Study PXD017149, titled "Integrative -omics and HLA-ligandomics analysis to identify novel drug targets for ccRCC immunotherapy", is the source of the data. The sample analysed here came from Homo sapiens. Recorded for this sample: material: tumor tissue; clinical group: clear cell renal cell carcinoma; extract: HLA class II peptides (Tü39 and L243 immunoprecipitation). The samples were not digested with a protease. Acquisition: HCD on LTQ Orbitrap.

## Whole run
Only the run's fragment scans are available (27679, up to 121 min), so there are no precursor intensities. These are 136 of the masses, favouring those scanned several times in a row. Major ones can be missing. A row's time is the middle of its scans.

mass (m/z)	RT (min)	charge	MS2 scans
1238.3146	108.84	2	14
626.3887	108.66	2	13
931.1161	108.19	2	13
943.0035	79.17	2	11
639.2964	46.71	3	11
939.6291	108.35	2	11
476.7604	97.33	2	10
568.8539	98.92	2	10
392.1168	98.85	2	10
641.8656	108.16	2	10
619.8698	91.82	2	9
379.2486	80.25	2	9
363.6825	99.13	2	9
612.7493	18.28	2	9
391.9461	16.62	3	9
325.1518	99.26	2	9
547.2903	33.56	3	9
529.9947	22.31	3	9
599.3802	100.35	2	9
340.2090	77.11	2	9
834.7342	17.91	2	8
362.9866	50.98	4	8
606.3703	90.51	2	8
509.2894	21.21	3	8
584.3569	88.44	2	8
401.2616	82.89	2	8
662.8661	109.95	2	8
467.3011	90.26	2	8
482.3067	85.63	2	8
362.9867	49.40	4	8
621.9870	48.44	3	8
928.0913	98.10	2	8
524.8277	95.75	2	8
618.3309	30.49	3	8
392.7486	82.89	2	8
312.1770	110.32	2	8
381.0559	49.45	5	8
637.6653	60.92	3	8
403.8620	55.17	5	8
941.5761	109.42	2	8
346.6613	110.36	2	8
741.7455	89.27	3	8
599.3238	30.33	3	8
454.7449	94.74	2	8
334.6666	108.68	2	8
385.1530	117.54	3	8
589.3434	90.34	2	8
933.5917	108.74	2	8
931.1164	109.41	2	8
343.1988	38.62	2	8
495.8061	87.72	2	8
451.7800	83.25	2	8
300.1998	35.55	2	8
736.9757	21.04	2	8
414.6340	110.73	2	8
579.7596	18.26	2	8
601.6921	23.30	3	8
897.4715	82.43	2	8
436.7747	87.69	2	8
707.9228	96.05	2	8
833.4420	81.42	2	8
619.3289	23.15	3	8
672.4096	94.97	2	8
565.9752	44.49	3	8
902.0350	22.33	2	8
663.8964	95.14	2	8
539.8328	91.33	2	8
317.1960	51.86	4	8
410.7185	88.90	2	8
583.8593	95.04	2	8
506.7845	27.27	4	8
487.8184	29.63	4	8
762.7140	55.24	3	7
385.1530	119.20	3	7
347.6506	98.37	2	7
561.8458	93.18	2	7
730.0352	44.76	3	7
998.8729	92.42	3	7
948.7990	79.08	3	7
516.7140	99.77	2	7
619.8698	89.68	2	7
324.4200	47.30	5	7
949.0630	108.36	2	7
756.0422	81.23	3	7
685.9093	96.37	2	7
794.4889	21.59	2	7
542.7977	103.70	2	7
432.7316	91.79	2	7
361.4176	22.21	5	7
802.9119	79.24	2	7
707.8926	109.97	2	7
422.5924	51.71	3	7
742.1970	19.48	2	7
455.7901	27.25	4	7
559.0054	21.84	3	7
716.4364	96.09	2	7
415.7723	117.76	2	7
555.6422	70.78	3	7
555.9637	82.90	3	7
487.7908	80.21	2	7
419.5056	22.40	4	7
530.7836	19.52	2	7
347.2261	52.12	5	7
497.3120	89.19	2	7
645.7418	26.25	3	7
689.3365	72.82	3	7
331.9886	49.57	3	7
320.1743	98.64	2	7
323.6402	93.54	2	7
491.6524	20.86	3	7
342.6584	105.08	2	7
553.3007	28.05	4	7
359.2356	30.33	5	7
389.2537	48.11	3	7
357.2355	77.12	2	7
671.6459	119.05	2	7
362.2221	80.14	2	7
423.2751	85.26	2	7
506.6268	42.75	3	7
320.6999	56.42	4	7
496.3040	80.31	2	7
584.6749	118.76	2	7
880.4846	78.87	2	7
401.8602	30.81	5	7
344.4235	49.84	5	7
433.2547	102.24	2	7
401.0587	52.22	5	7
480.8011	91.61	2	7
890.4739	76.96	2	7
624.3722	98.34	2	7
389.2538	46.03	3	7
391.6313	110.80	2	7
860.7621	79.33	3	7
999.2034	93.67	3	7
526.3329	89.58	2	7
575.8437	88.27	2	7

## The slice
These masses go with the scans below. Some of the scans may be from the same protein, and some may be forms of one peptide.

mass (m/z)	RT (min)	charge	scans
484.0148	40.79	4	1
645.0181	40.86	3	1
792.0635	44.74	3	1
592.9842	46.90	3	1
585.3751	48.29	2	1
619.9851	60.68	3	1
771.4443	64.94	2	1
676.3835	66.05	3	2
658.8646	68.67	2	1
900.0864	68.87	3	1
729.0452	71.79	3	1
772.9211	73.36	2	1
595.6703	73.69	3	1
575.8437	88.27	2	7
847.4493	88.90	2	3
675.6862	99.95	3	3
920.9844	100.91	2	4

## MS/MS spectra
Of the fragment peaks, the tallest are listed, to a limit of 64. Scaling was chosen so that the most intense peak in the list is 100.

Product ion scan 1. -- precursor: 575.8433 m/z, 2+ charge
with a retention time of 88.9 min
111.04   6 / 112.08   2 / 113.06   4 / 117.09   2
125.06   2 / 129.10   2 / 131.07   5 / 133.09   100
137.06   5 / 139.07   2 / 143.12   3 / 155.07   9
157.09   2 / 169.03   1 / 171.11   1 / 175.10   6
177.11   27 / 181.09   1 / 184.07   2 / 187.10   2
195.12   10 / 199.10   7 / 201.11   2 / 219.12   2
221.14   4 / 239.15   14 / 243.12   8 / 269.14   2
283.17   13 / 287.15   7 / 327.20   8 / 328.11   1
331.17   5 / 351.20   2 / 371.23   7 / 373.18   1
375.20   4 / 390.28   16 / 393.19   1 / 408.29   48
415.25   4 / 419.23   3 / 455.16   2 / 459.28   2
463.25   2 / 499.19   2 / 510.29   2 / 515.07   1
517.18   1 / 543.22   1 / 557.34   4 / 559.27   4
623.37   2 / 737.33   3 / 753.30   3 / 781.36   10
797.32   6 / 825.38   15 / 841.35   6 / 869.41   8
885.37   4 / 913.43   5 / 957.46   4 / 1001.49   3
Matches: none found

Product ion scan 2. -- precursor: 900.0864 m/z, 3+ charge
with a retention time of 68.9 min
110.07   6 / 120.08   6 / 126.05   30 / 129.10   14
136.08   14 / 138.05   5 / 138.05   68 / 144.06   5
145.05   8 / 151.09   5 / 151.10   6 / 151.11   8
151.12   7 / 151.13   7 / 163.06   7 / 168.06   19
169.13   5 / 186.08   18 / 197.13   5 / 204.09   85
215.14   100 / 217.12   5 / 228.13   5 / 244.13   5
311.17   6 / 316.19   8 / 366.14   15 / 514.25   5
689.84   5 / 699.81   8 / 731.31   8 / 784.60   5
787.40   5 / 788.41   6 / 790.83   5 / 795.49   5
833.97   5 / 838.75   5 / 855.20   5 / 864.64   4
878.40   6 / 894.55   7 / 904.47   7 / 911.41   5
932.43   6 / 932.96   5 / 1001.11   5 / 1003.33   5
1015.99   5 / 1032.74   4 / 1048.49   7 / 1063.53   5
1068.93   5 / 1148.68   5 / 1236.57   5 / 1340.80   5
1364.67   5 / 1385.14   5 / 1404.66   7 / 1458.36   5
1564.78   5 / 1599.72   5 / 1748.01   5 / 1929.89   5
Matches: not identified

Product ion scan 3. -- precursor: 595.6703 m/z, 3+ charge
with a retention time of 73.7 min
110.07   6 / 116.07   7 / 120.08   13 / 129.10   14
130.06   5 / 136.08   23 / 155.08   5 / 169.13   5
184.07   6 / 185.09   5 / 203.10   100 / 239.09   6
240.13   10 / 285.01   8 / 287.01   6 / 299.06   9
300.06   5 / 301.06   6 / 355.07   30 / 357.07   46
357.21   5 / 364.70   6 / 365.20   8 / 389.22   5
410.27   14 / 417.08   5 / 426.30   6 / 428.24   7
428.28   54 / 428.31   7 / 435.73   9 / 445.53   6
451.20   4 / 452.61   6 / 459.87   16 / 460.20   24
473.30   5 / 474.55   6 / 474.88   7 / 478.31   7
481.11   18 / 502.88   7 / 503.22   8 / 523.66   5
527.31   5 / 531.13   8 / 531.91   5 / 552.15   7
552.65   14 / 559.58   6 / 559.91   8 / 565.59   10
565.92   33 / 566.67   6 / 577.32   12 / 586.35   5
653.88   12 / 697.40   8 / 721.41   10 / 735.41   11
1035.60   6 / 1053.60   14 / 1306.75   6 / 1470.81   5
Matches: {"EKVYIIAHVPVGYLPS": "high"}
Protein: Cyclic GMP-AMP phosphodiesterase SMPDL3A (SMPDL3A, Q92484)
Assignments: {"203.10": "y(2)", "136.08": "Imm-Y", "552.65": "y(15)+++", "1053.60": "b(9)", "653.88": "b(12)++", "735.41": "b(13)++", "240.13": "b(2)-H2O", "110.07": "Imm-H", "1035.60": "b(9)-H2O", "1306.75": "b(12)", "357.21": "b(3)", "527.31": "b(9)++", "185.09": "y(2)-H2O"}

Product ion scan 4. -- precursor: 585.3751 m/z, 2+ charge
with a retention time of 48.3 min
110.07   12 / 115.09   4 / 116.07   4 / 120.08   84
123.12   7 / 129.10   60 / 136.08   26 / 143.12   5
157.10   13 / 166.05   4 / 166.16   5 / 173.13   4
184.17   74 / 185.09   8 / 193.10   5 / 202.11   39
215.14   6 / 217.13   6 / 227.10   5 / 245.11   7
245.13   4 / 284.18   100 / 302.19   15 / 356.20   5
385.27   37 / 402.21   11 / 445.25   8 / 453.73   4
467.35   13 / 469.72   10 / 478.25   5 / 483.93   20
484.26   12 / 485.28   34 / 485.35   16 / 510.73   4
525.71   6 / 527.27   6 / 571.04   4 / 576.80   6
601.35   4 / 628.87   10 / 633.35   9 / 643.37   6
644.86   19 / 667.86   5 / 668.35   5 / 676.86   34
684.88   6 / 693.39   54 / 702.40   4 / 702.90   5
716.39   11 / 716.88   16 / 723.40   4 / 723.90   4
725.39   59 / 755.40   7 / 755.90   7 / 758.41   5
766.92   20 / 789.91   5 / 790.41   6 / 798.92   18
Matches: unidentified

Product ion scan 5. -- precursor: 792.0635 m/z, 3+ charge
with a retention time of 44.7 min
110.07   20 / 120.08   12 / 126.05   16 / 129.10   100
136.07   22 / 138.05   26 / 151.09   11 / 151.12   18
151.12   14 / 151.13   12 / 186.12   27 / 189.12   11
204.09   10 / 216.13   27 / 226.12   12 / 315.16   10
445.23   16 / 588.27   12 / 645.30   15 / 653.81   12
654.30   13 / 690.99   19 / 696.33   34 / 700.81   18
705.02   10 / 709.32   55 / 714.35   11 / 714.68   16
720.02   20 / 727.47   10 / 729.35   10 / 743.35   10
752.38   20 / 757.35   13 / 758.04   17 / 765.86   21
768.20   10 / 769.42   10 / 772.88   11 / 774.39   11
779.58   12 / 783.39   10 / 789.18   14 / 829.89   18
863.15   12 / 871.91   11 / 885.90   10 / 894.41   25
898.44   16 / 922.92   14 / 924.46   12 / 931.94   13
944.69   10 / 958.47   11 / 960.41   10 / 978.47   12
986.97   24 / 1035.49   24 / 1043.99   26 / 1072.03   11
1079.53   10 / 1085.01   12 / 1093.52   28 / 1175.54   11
Matches: {"SKENPRNFSDNQLQEGKNVIG": "very high"}
Protein: Transgelin-2 (TAGLN2, P37802)
Assignments: {"709.32": "b(12)++", "1093.52": "b(19)++", "216.13": "b(2)", "1043.99": "b(18)++", "894.41": "b(15)++", "1035.49": "b(18)-NH3++", "986.97": "b(17)++", "765.86": "b(13)++", "829.89": "b(14)++", "700.81": "b(12)-NH3++", "645.30": "b(11)++", "922.92": "b(16)++", "757.35": "b(13)-NH3++", "588.27": "b(10)++", "978.47": "b(17)-NH3++", "1085.01": "b(19)-NH3++", "120.08": "Imm-F", "189.12": "y(2)", "958.47": "y(17)++", "1175.54": "b(10)", "315.16": "internal EGK", "885.90": "b(15)-NH3++"}

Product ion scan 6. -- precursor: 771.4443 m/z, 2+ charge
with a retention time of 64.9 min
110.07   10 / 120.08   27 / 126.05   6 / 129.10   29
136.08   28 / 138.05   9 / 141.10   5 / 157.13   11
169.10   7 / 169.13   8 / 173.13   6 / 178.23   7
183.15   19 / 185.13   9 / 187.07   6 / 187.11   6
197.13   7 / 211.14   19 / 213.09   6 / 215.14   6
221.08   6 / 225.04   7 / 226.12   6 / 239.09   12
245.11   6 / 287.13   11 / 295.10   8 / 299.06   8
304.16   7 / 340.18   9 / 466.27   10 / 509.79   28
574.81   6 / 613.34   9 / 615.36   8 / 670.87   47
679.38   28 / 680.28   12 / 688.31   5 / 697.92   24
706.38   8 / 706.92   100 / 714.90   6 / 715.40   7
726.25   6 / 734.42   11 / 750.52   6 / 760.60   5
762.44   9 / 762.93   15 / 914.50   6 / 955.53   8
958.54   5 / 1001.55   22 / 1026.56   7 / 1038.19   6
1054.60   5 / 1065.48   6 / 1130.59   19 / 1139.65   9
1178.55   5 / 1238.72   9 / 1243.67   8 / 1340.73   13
Matches: {"LAPLEGARFALVRE": "very high"}
Protein: Alpha-1B-glycoprotein (A1BG, P04217)
Assignments: {"670.87": "y(12)-NH3++", "679.38": "y(12)++", "509.79": "y(9)++", "120.08": "Imm-F", "697.92": "b(13)++", "1001.55": "y(9)-NH3", "1130.59": "y(10)-NH3", "211.14": "internal PL", "183.15": "internal PL-CO", "762.93": "precursor-NH3++", "1340.73": "y(12)-NH3", "287.13": "y(2)-NH3", "734.42": "y(6)", "157.13": "a(2)", "762.44": "precursor-H2O++", "1139.65": "b(11)", "1238.72": "b(12)", "185.13": "b(2)", "340.18": "internal PLE", "1243.67": "y(11)-NH3", "706.38": "y(13)-NH3++", "955.53": "b(9)", "1026.56": "b(10)", "304.16": "y(2)", "169.10": "internal AP", "714.90": "y(13)++", "187.07": "internal EG", "141.10": "internal AP-CO"}

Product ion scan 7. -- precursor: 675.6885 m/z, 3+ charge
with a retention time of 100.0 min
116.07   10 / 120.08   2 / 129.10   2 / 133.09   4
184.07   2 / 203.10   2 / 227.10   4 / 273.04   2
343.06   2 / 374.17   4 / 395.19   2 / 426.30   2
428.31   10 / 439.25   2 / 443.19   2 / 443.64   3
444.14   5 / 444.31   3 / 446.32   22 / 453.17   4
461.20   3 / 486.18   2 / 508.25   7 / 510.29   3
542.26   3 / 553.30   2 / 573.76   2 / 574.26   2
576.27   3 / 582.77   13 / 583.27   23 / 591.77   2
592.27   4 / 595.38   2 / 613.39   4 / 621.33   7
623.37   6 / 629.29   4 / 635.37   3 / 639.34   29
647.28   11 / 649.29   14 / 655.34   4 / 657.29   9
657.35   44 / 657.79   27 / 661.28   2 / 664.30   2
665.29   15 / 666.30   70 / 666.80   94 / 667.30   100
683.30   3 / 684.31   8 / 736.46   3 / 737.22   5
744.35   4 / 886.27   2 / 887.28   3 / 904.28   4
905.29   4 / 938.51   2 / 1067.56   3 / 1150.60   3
Matches: {"APVELILSDETLPAPEFSP": "high"}
Protein: Alpha-1B-glycoprotein (A1BG, P04217)
Assignments: {"116.07": "y(1)", "623.37": "b(6)", "744.35": "y(7)", "629.29": "y(6)-H2O", "1150.60": "b(11)-H2O", "736.46": "b(7)", "461.20": "y(4)-H2O", "510.29": "b(5)", "576.27": "y(5)", "1067.56": "b(10)", "203.10": "y(2)", "938.51": "b(9)", "595.38": "a(6)", "120.08": "Imm-F"}

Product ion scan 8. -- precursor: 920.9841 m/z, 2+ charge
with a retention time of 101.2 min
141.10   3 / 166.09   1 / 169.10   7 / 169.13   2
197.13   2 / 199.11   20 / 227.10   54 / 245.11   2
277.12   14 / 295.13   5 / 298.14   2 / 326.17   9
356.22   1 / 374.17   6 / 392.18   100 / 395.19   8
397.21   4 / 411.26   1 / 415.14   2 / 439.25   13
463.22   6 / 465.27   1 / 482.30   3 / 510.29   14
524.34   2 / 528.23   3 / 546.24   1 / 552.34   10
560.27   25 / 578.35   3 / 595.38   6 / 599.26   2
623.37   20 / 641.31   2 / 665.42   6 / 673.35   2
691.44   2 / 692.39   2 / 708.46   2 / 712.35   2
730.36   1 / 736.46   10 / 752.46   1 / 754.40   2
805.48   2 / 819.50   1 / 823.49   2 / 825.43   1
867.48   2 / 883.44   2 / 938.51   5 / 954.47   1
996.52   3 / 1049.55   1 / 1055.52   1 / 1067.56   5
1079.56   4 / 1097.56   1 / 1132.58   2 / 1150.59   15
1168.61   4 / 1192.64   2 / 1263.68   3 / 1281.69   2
Compared with scan 7, this peptide measures about 184.09 Da lighter. Shared peaks include that scan's b(5), b(6), b(7), b(9) and b(10). Moved by the same mass: that scan's y(5) to 392.18 (y(3) here), y(7) to 560.27 (y(5) here).
Matches: {"APVELILSDETLPAPEF": "very high"}
Protein: Alpha-1B-glycoprotein (A1BG, P04217)
Assignments: {"392.18": "y(3)", "227.10": "internal PE", "560.27": "y(5)", "199.11": "internal PE-CO", "623.37": "b(6)", "1150.59": "b(11)-H2O", "510.29": "b(5)", "277.12": "y(2)-H2O", "439.25": "internal PVEL", "552.34": "internal PVELI", "736.46": "b(7)", "326.17": "internal PVE", "395.19": "internal PAPE", "169.10": "b(2)", "665.42": "internal PVELIL", "463.22": "y(4)", "595.38": "a(6)", "374.17": "y(3)-H2O", "938.51": "b(9)", "1067.56": "b(10)", "295.13": "y(2)", "1168.61": "b(11)", "397.21": "b(4)", "141.10": "a(2)", "482.30": "a(5)", "1263.68": "b(12)-H2O", "805.48": "b(8)-H2O", "197.13": "internal PV", "708.46": "a(7)", "823.49": "b(8)", "673.35": "y(6)", "169.13": "internal PV-CO", "1281.69": "b(12)", "298.14": "internal APE", "166.09": "y(1)", "356.22": "internal ELI", "1049.55": "b(10)-H2O"}

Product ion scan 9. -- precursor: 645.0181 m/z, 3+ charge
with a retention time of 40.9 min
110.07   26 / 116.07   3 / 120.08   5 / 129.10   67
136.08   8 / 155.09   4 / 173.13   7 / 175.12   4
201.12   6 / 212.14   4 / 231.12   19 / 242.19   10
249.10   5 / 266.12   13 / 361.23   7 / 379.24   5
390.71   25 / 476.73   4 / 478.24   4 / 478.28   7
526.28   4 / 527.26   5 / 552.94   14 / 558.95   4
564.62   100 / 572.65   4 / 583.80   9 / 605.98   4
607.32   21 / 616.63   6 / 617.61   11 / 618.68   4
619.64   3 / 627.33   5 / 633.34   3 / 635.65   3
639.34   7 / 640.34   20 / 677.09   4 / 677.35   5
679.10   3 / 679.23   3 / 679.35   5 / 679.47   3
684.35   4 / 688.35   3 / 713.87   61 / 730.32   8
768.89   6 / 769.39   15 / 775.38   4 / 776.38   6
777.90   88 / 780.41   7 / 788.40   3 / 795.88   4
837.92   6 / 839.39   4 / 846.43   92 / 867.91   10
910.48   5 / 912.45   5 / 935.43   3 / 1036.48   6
Matches: {"IKHQFLLTGDTQGRYR": "very high"}
Protein: Alpha-1B-glycoprotein (A1BG, P04217)
Assignments: {"564.62": "y(14)+++", "846.43": "y(14)++", "777.90": "y(13)++", "713.87": "y(12)++", "110.07": "Imm-H", "390.71": "y(6)++", "607.32": "y(15)+++", "640.34": "y(11)++", "769.39": "y(13)-NH3++", "266.12": "internal HQ", "242.19": "b(2)", "583.80": "y(10)++", "136.08": "Imm-Y", "361.23": "b(3)-H2O", "639.34": "precursor-NH3+++", "780.41": "y(6)", "768.89": "y(13)-H2O++", "1036.48": "y(9)-NH3", "837.92": "y(14)-NH3++", "379.24": "b(3)", "527.26": "y(9)++", "910.48": "y(15)++", "120.08": "Imm-F", "175.12": "y(1)", "476.73": "y(8)++", "526.28": "internal HQFL", "935.43": "y(8)-NH3"}

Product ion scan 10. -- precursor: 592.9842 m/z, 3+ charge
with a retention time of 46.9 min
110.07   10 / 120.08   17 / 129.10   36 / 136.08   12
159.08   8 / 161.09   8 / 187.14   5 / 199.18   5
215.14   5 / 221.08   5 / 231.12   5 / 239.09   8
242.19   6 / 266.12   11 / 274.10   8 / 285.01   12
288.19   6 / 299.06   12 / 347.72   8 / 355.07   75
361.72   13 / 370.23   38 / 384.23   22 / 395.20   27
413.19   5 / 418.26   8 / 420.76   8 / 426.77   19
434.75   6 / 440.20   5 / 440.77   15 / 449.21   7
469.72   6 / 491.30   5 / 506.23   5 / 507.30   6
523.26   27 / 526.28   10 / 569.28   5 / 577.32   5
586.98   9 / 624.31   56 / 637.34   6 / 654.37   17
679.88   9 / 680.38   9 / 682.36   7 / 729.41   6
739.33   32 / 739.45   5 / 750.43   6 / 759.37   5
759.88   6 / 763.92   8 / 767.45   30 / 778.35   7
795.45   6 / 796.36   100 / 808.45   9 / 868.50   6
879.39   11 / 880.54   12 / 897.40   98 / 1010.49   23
Against scan 9, the neutral mass is about 156.10 Da lighter. Recurring here: that scan's b(2). Shifted by that mass, divided by the ion's charge: that scan's y(6) to 624.31 (y(5) here), y(9)++ to 449.21 (y(8)++ here).
Matches: {"IKHQFLLTGDTQGRY": "very high"}
Protein: Alpha-1B-glycoprotein (A1BG, P04217)
Assignments: {"796.36": "y(7)", "897.40": "y(8)", "624.31": "y(5)", "739.33": "y(6)", "767.45": "b(6)", "395.20": "y(3)", "523.26": "y(4)", "1010.49": "y(9)", "384.23": "b(6)++", "120.08": "Imm-F", "654.37": "b(5)", "440.77": "b(7)++", "880.54": "b(7)", "136.08": "Imm-Y", "266.12": "internal HQ", "879.39": "y(8)-H2O", "526.28": "internal HQFL", "110.07": "Imm-H", "586.98": "precursor-H2O+++", "274.10": "internal TGD", "159.08": "internal TG", "778.35": "y(7)-H2O", "449.21": "y(8)++", "750.43": "b(6)-NH3", "242.19": "b(2)", "759.88": "y(13)-H2O++ M+1", "637.34": "b(5)-NH3", "507.30": "b(4)", "413.19": "internal HQF", "215.14": "internal LT", "577.32": "b(10)++", "187.14": "internal LT-CO", "440.20": "y(8)-H2O++", "759.37": "y(13)-H2O++", "506.23": "y(4)-NH3", "491.30": "b(8)++"}

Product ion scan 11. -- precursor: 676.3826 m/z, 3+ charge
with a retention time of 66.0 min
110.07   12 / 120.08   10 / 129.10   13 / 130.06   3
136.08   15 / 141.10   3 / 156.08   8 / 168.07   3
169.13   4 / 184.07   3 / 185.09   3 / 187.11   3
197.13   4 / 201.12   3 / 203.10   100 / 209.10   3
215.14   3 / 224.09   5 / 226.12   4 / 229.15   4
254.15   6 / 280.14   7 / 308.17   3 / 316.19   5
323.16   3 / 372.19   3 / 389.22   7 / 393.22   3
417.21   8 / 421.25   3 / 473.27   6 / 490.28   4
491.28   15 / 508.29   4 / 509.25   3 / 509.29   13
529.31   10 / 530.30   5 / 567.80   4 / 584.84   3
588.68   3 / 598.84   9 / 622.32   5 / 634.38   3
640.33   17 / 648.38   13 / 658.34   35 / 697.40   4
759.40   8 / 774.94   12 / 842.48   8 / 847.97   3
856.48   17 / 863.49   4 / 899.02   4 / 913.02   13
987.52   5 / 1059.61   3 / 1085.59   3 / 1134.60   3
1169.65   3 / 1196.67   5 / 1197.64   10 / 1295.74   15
Relative to scan 3, the neutral mass is about 242.14 Da heavier. The peaks in common include scan 3's y(2). Shifted by that mass, divided by the ion's charge: that scan's b(9) to 1295.74 (b(11) here), b(9)++ to 648.38 (b(11)++ here), b(12)++ to 774.94 (b(14)++ here), b(13)++ to 856.48 (b(15)++ here).
Matches: {"NKEKVYIIAHVPVGYLPS": "high"}
Protein: Cyclic GMP-AMP phosphodiesterase SMPDL3A (SMPDL3A, Q92484)
Assignments: {"203.10": "y(2)", "856.48": "b(15)++", "136.08": "Imm-Y", "1295.74": "b(11)", "913.02": "b(16)++", "648.38": "b(11)++", "110.07": "Imm-H", "774.94": "b(14)++", "598.84": "b(10)++", "417.21": "internal PVGY", "254.15": "internal PVG", "1196.67": "b(10)", "316.19": "y(3)", "169.13": "internal VP-CO", "197.13": "internal VP", "226.12": "b(2)-NH3", "1059.61": "b(9)", "421.25": "internal IAHV", "308.17": "internal AHV", "372.19": "b(3)", "185.09": "y(2)-H2O", "209.10": "internal AH"}

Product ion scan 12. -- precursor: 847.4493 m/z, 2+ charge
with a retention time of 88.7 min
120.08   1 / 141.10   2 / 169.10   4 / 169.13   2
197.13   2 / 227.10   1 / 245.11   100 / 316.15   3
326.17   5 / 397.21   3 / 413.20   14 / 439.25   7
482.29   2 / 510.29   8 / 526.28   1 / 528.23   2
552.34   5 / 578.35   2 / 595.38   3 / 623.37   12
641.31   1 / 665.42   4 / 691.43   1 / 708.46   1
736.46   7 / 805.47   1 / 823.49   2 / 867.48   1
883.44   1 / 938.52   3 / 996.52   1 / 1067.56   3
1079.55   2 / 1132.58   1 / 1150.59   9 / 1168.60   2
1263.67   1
Relative to scan 8, the neutral mass is about 147.07 Da lighter. The peaks in common include that scan's b(4), b(5), b(6), b(7), b(8), b(9), b(10) and b(11). Shifted by that mass: that scan's y(3) to 245.11 (y(2) here), y(4) to 316.15 (y(3) here), y(5) to 413.20 (y(4) here), y(6) to 526.28 (y(5) here).
Matches: {"APVELILSDETLPAPE": "very high"}
Protein: Alpha-1B-glycoprotein (A1BG, P04217)
Assignments: {"245.11": "y(2)", "413.20": "y(4)", "623.37": "b(6)", "1150.59": "b(11)-H2O", "510.29": "b(5)", "439.25": "internal PVEL", "736.46": "b(7)", "552.34": "internal PVELI", "326.17": "internal PVE", "665.42": "internal PVELIL", "169.10": "b(2)", "316.15": "y(3)", "595.38": "a(6)", "1067.56": "b(10)", "938.52": "b(9)", "397.21": "b(4)", "141.10": "a(2)", "482.29": "a(5)", "1168.60": "b(11)", "197.13": "internal PV", "823.49": "b(8)", "169.13": "internal PV-CO", "708.46": "a(7)", "526.28": "y(5)", "805.47": "b(8)-H2O", "1263.67": "b(12)-H2O", "227.10": "y(2)-H2O"}

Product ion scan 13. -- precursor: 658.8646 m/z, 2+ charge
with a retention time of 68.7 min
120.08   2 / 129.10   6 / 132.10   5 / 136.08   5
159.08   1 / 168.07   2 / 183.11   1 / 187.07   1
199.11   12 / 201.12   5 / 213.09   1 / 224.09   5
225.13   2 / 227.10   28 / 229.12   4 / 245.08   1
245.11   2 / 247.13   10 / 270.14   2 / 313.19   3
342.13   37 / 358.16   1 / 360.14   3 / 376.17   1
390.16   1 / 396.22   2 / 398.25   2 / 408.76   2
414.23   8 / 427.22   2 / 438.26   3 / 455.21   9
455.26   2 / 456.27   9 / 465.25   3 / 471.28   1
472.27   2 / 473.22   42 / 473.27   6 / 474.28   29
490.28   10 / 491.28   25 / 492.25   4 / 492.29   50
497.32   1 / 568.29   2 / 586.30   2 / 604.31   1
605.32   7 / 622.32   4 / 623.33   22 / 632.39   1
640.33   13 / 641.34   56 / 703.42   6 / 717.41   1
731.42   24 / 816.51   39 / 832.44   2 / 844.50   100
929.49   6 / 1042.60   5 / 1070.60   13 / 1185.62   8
Matches: {"IGARVYALPEDL": "very high"}
Protein: Plastin-2 (LCP1, P13796) (or a close relative)
Assignments: {"844.50": "b(8)", "473.22": "y(4)", "816.51": "a(8)", "342.13": "internal PED", "731.42": "b(7)", "1070.60": "b(10)", "247.13": "y(2)", "490.28": "internal ARVY", "455.21": "y(4)-H2O", "1185.62": "b(11)", "703.42": "a(7)", "132.10": "y(1)", "1042.60": "a(10)", "136.08": "Imm-Y", "229.12": "y(2)-H2O", "586.30": "y(5)", "398.25": "b(4)", "568.29": "y(5)-H2O", "376.17": "y(3)", "358.16": "y(3)-H2O", "471.28": "b(9)++", "497.32": "b(5)"}

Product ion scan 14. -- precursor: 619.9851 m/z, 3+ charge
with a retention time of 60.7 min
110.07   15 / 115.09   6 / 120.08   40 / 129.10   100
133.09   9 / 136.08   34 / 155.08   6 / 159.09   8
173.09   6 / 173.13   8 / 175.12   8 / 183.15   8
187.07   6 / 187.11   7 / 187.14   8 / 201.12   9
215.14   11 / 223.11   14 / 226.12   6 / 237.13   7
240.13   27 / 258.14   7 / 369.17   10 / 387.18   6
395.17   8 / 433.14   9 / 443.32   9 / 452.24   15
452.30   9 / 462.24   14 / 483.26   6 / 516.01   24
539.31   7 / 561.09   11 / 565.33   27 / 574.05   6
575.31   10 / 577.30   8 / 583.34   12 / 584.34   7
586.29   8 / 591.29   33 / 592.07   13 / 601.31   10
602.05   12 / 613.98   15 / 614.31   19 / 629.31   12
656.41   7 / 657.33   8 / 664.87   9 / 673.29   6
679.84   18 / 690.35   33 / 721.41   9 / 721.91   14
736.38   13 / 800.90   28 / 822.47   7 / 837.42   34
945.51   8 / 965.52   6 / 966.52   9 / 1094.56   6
Matches: {"EKELTYEKFVEWTR": "very high"}
Protein: Serpin B6 (SERPINB6, P35237)
Assignments: {"120.08": "Imm-F", "136.08": "Imm-Y", "837.42": "y(6)", "690.35": "y(5)", "591.29": "y(4)", "800.90": "y(12)++", "240.13": "b(2)-H2O", "614.31": "precursor-H2O+++ M+1", "679.84": "y(10)++", "613.98": "precursor-H2O+++", "462.24": "y(3)", "736.38": "y(11)++", "629.31": "y(9)++", "215.14": "internal LT", "369.17": "b(3)-H2O", "187.14": "internal LT-CO", "175.12": "y(1)", "159.09": "Imm-W", "258.14": "b(2)", "483.26": "y(7)++", "387.18": "b(3)", "965.52": "y(7)", "1094.56": "y(8)"}

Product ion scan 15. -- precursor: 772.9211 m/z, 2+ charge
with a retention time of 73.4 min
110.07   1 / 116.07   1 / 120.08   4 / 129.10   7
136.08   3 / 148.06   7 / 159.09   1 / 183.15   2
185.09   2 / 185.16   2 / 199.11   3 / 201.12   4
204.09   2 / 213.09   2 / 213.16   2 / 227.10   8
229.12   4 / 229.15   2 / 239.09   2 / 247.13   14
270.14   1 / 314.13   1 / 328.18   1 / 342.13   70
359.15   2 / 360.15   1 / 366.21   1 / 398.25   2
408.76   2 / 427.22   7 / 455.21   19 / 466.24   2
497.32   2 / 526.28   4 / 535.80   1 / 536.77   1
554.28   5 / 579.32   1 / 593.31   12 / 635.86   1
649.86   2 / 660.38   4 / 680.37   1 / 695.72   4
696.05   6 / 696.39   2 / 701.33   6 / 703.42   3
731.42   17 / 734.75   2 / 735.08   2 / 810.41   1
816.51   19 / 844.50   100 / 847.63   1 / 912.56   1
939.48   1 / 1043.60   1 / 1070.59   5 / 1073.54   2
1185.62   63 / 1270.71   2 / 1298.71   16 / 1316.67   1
Against scan 13, this peptide measures about 228.11 Da heavier. Shared peaks include that scan's b(4), b(5), b(7), b(8), b(10) and b(11). Moved by the same mass: scan 13's y(4) to 701.33 (y(6) here).
Matches: {"IGARVYALPEDLVE": "very high"}
Protein: Plastin-2 (LCP1, P13796) (or a close relative)
Assignments: {"844.50": "b(8)", "342.13": "internal PED", "1185.62": "b(11)", "816.51": "a(8)", "455.21": "internal LPED", "731.42": "b(7)", "1298.71": "b(12)", "247.13": "y(2)", "593.31": "b(11)++", "227.10": "internal PE", "148.06": "y(1)", "701.33": "y(6)", "554.28": "internal PEDLV", "1070.59": "b(10)", "660.38": "b(6)", "229.12": "y(2)-H2O", "136.08": "Imm-Y", "199.11": "internal PE-CO", "703.42": "a(7)", "213.16": "internal LV", "398.25": "b(4)", "185.16": "internal LV-CO", "649.86": "b(12)++", "497.32": "b(5)", "1270.71": "a(12)", "535.80": "b(10)++", "366.21": "b(7)++", "328.18": "internal DLV"}

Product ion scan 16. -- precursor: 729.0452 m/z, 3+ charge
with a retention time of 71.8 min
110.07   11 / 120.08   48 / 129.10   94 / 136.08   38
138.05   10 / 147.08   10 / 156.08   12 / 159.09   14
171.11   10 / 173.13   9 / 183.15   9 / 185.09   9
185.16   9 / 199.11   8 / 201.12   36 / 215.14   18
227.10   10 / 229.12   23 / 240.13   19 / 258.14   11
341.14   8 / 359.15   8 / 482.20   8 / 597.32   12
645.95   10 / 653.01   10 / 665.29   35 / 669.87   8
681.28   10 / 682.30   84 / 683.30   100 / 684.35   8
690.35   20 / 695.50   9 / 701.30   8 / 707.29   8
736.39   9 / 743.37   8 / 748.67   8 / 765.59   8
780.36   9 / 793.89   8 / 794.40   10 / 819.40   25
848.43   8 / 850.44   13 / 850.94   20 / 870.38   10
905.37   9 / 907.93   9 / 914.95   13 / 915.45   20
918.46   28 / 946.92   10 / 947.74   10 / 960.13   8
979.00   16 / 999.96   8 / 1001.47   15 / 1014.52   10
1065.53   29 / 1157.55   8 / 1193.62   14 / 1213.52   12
Matches: {"VEKELTYEKFVEWTRLD": "very high"}
Protein: Serpin B6 (SERPINB6, P35237)
Assignments: {"120.08": "Imm-F", "136.08": "Imm-Y", "201.12": "a(2)", "1065.53": "y(8)", "918.46": "y(7)", "819.40": "y(6)", "229.12": "b(2)", "915.45": "y(14)++ M+1", "850.94": "y(13)++ M+1", "690.35": "y(5)", "979.00": "y(15)++", "159.09": "Imm-W", "1193.62": "y(9)", "914.95": "y(14)++", "850.44": "y(13)++", "597.32": "y(9)++", "794.40": "y(12)++ M+1", "653.01": "y(15)+++", "793.89": "y(12)++", "743.37": "y(11)++"}

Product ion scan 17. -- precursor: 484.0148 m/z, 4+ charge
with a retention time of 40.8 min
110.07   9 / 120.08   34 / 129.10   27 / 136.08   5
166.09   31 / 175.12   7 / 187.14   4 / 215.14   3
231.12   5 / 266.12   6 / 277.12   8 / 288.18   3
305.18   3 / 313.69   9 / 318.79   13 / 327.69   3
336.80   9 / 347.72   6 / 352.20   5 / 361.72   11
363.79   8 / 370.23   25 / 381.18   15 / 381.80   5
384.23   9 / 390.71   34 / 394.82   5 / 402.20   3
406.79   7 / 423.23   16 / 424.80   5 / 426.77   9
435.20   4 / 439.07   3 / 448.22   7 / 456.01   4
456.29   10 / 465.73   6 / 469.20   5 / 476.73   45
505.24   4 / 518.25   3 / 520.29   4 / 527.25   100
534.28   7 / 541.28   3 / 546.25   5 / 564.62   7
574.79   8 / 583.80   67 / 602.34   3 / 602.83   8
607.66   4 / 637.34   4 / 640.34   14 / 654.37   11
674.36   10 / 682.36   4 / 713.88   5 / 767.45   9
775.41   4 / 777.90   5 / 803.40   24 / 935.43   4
Same neutral mass as scan 9, at another charge and at about the same time. The peaks in common include that scan's y(6)++, y(8)++, y(9)++, y(10)++, y(11)++, y(12)++, y(13)++ and y(14)+++.
Matches: {"IKHQFLLTGDTQGRYR": "very high"}
Protein: Alpha-1B-glycoprotein (A1BG, P04217)
Assignments: {"527.25": "y(9)++", "583.80": "y(10)++", "476.73": "y(8)++", "120.08": "Imm-F", "390.71": "y(6)++", "640.34": "y(11)++", "654.37": "b(5)", "110.07": "Imm-H", "384.23": "b(6)++", "767.45": "b(6)", "574.79": "y(10)-H2O++", "448.22": "y(7)++", "175.12": "y(1)", "534.28": "y(4)-NH3", "564.62": "y(14)+++", "266.12": "internal HQ", "777.90": "y(13)++", "136.08": "Imm-Y", "713.88": "y(12)++", "187.14": "internal LT-CO", "935.43": "y(8)-NH3", "637.34": "b(5)-NH3", "327.69": "b(5)++", "215.14": "internal LT", "541.28": "internal KHQF", "518.25": "y(9)-H2O++"}

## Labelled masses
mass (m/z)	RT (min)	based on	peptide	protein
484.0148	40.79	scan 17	IKHQFLLTGDTQGRYR	A1BG
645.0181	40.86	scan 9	IKHQFLLTGDTQGRYR	A1BG
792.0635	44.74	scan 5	SKENPRNFSDNQLQEGKNVIG	TAGLN2
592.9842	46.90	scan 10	IKHQFLLTGDTQGRY	A1BG
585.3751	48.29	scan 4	unassigned	-
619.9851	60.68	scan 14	EKELTYEKFVEWTR	SERPINB6
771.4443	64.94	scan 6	LAPLEGARFALVRE	A1BG
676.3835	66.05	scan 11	NKEKVYIIAHVPVGYLPS	SMPDL3A
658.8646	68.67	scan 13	IGARVYALPEDL	LCP1 (or a close relative)
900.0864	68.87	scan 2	unassigned	-
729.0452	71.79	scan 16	VEKELTYEKFVEWTRLD	SERPINB6
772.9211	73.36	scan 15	IGARVYALPEDLVE	LCP1 (or a close relative)
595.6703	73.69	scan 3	EKVYIIAHVPVGYLPS	SMPDL3A
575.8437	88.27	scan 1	likely an ethoxylated polymer, in a series with steps of C2H4O	-
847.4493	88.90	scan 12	APVELILSDETLPAPE	A1BG
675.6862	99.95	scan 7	APVELILSDETLPAPEFSP	A1BG
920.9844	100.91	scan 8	APVELILSDETLPAPEF	A1BG

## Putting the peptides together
- Scans 3 and 11: 2 peptides of Cyclic GMP-AMP phosphodiesterase SMPDL3A (SMPDL3A, Q92484). These scans cover residues 243-260 of its 453 residues.
- Scans 6, 7, 8, 9, 10, 12 and 17: 6 peptides of Alpha-1B-glycoprotein (A1BG, P04217). These scans cover residues 77-92, 295-313 and 326-339 of its 495 residues.
- Scans 13 and 15: 2 peptides of Plastin-2 (LCP1, P13796). These scans cover residues 593-606 of its 627 residues. Each could also come from a close relative.
- Scans 14 and 16: 2 peptides of Serpin B6 (SERPINB6, P35237). These scans cover residues 244-260 of its 376 residues.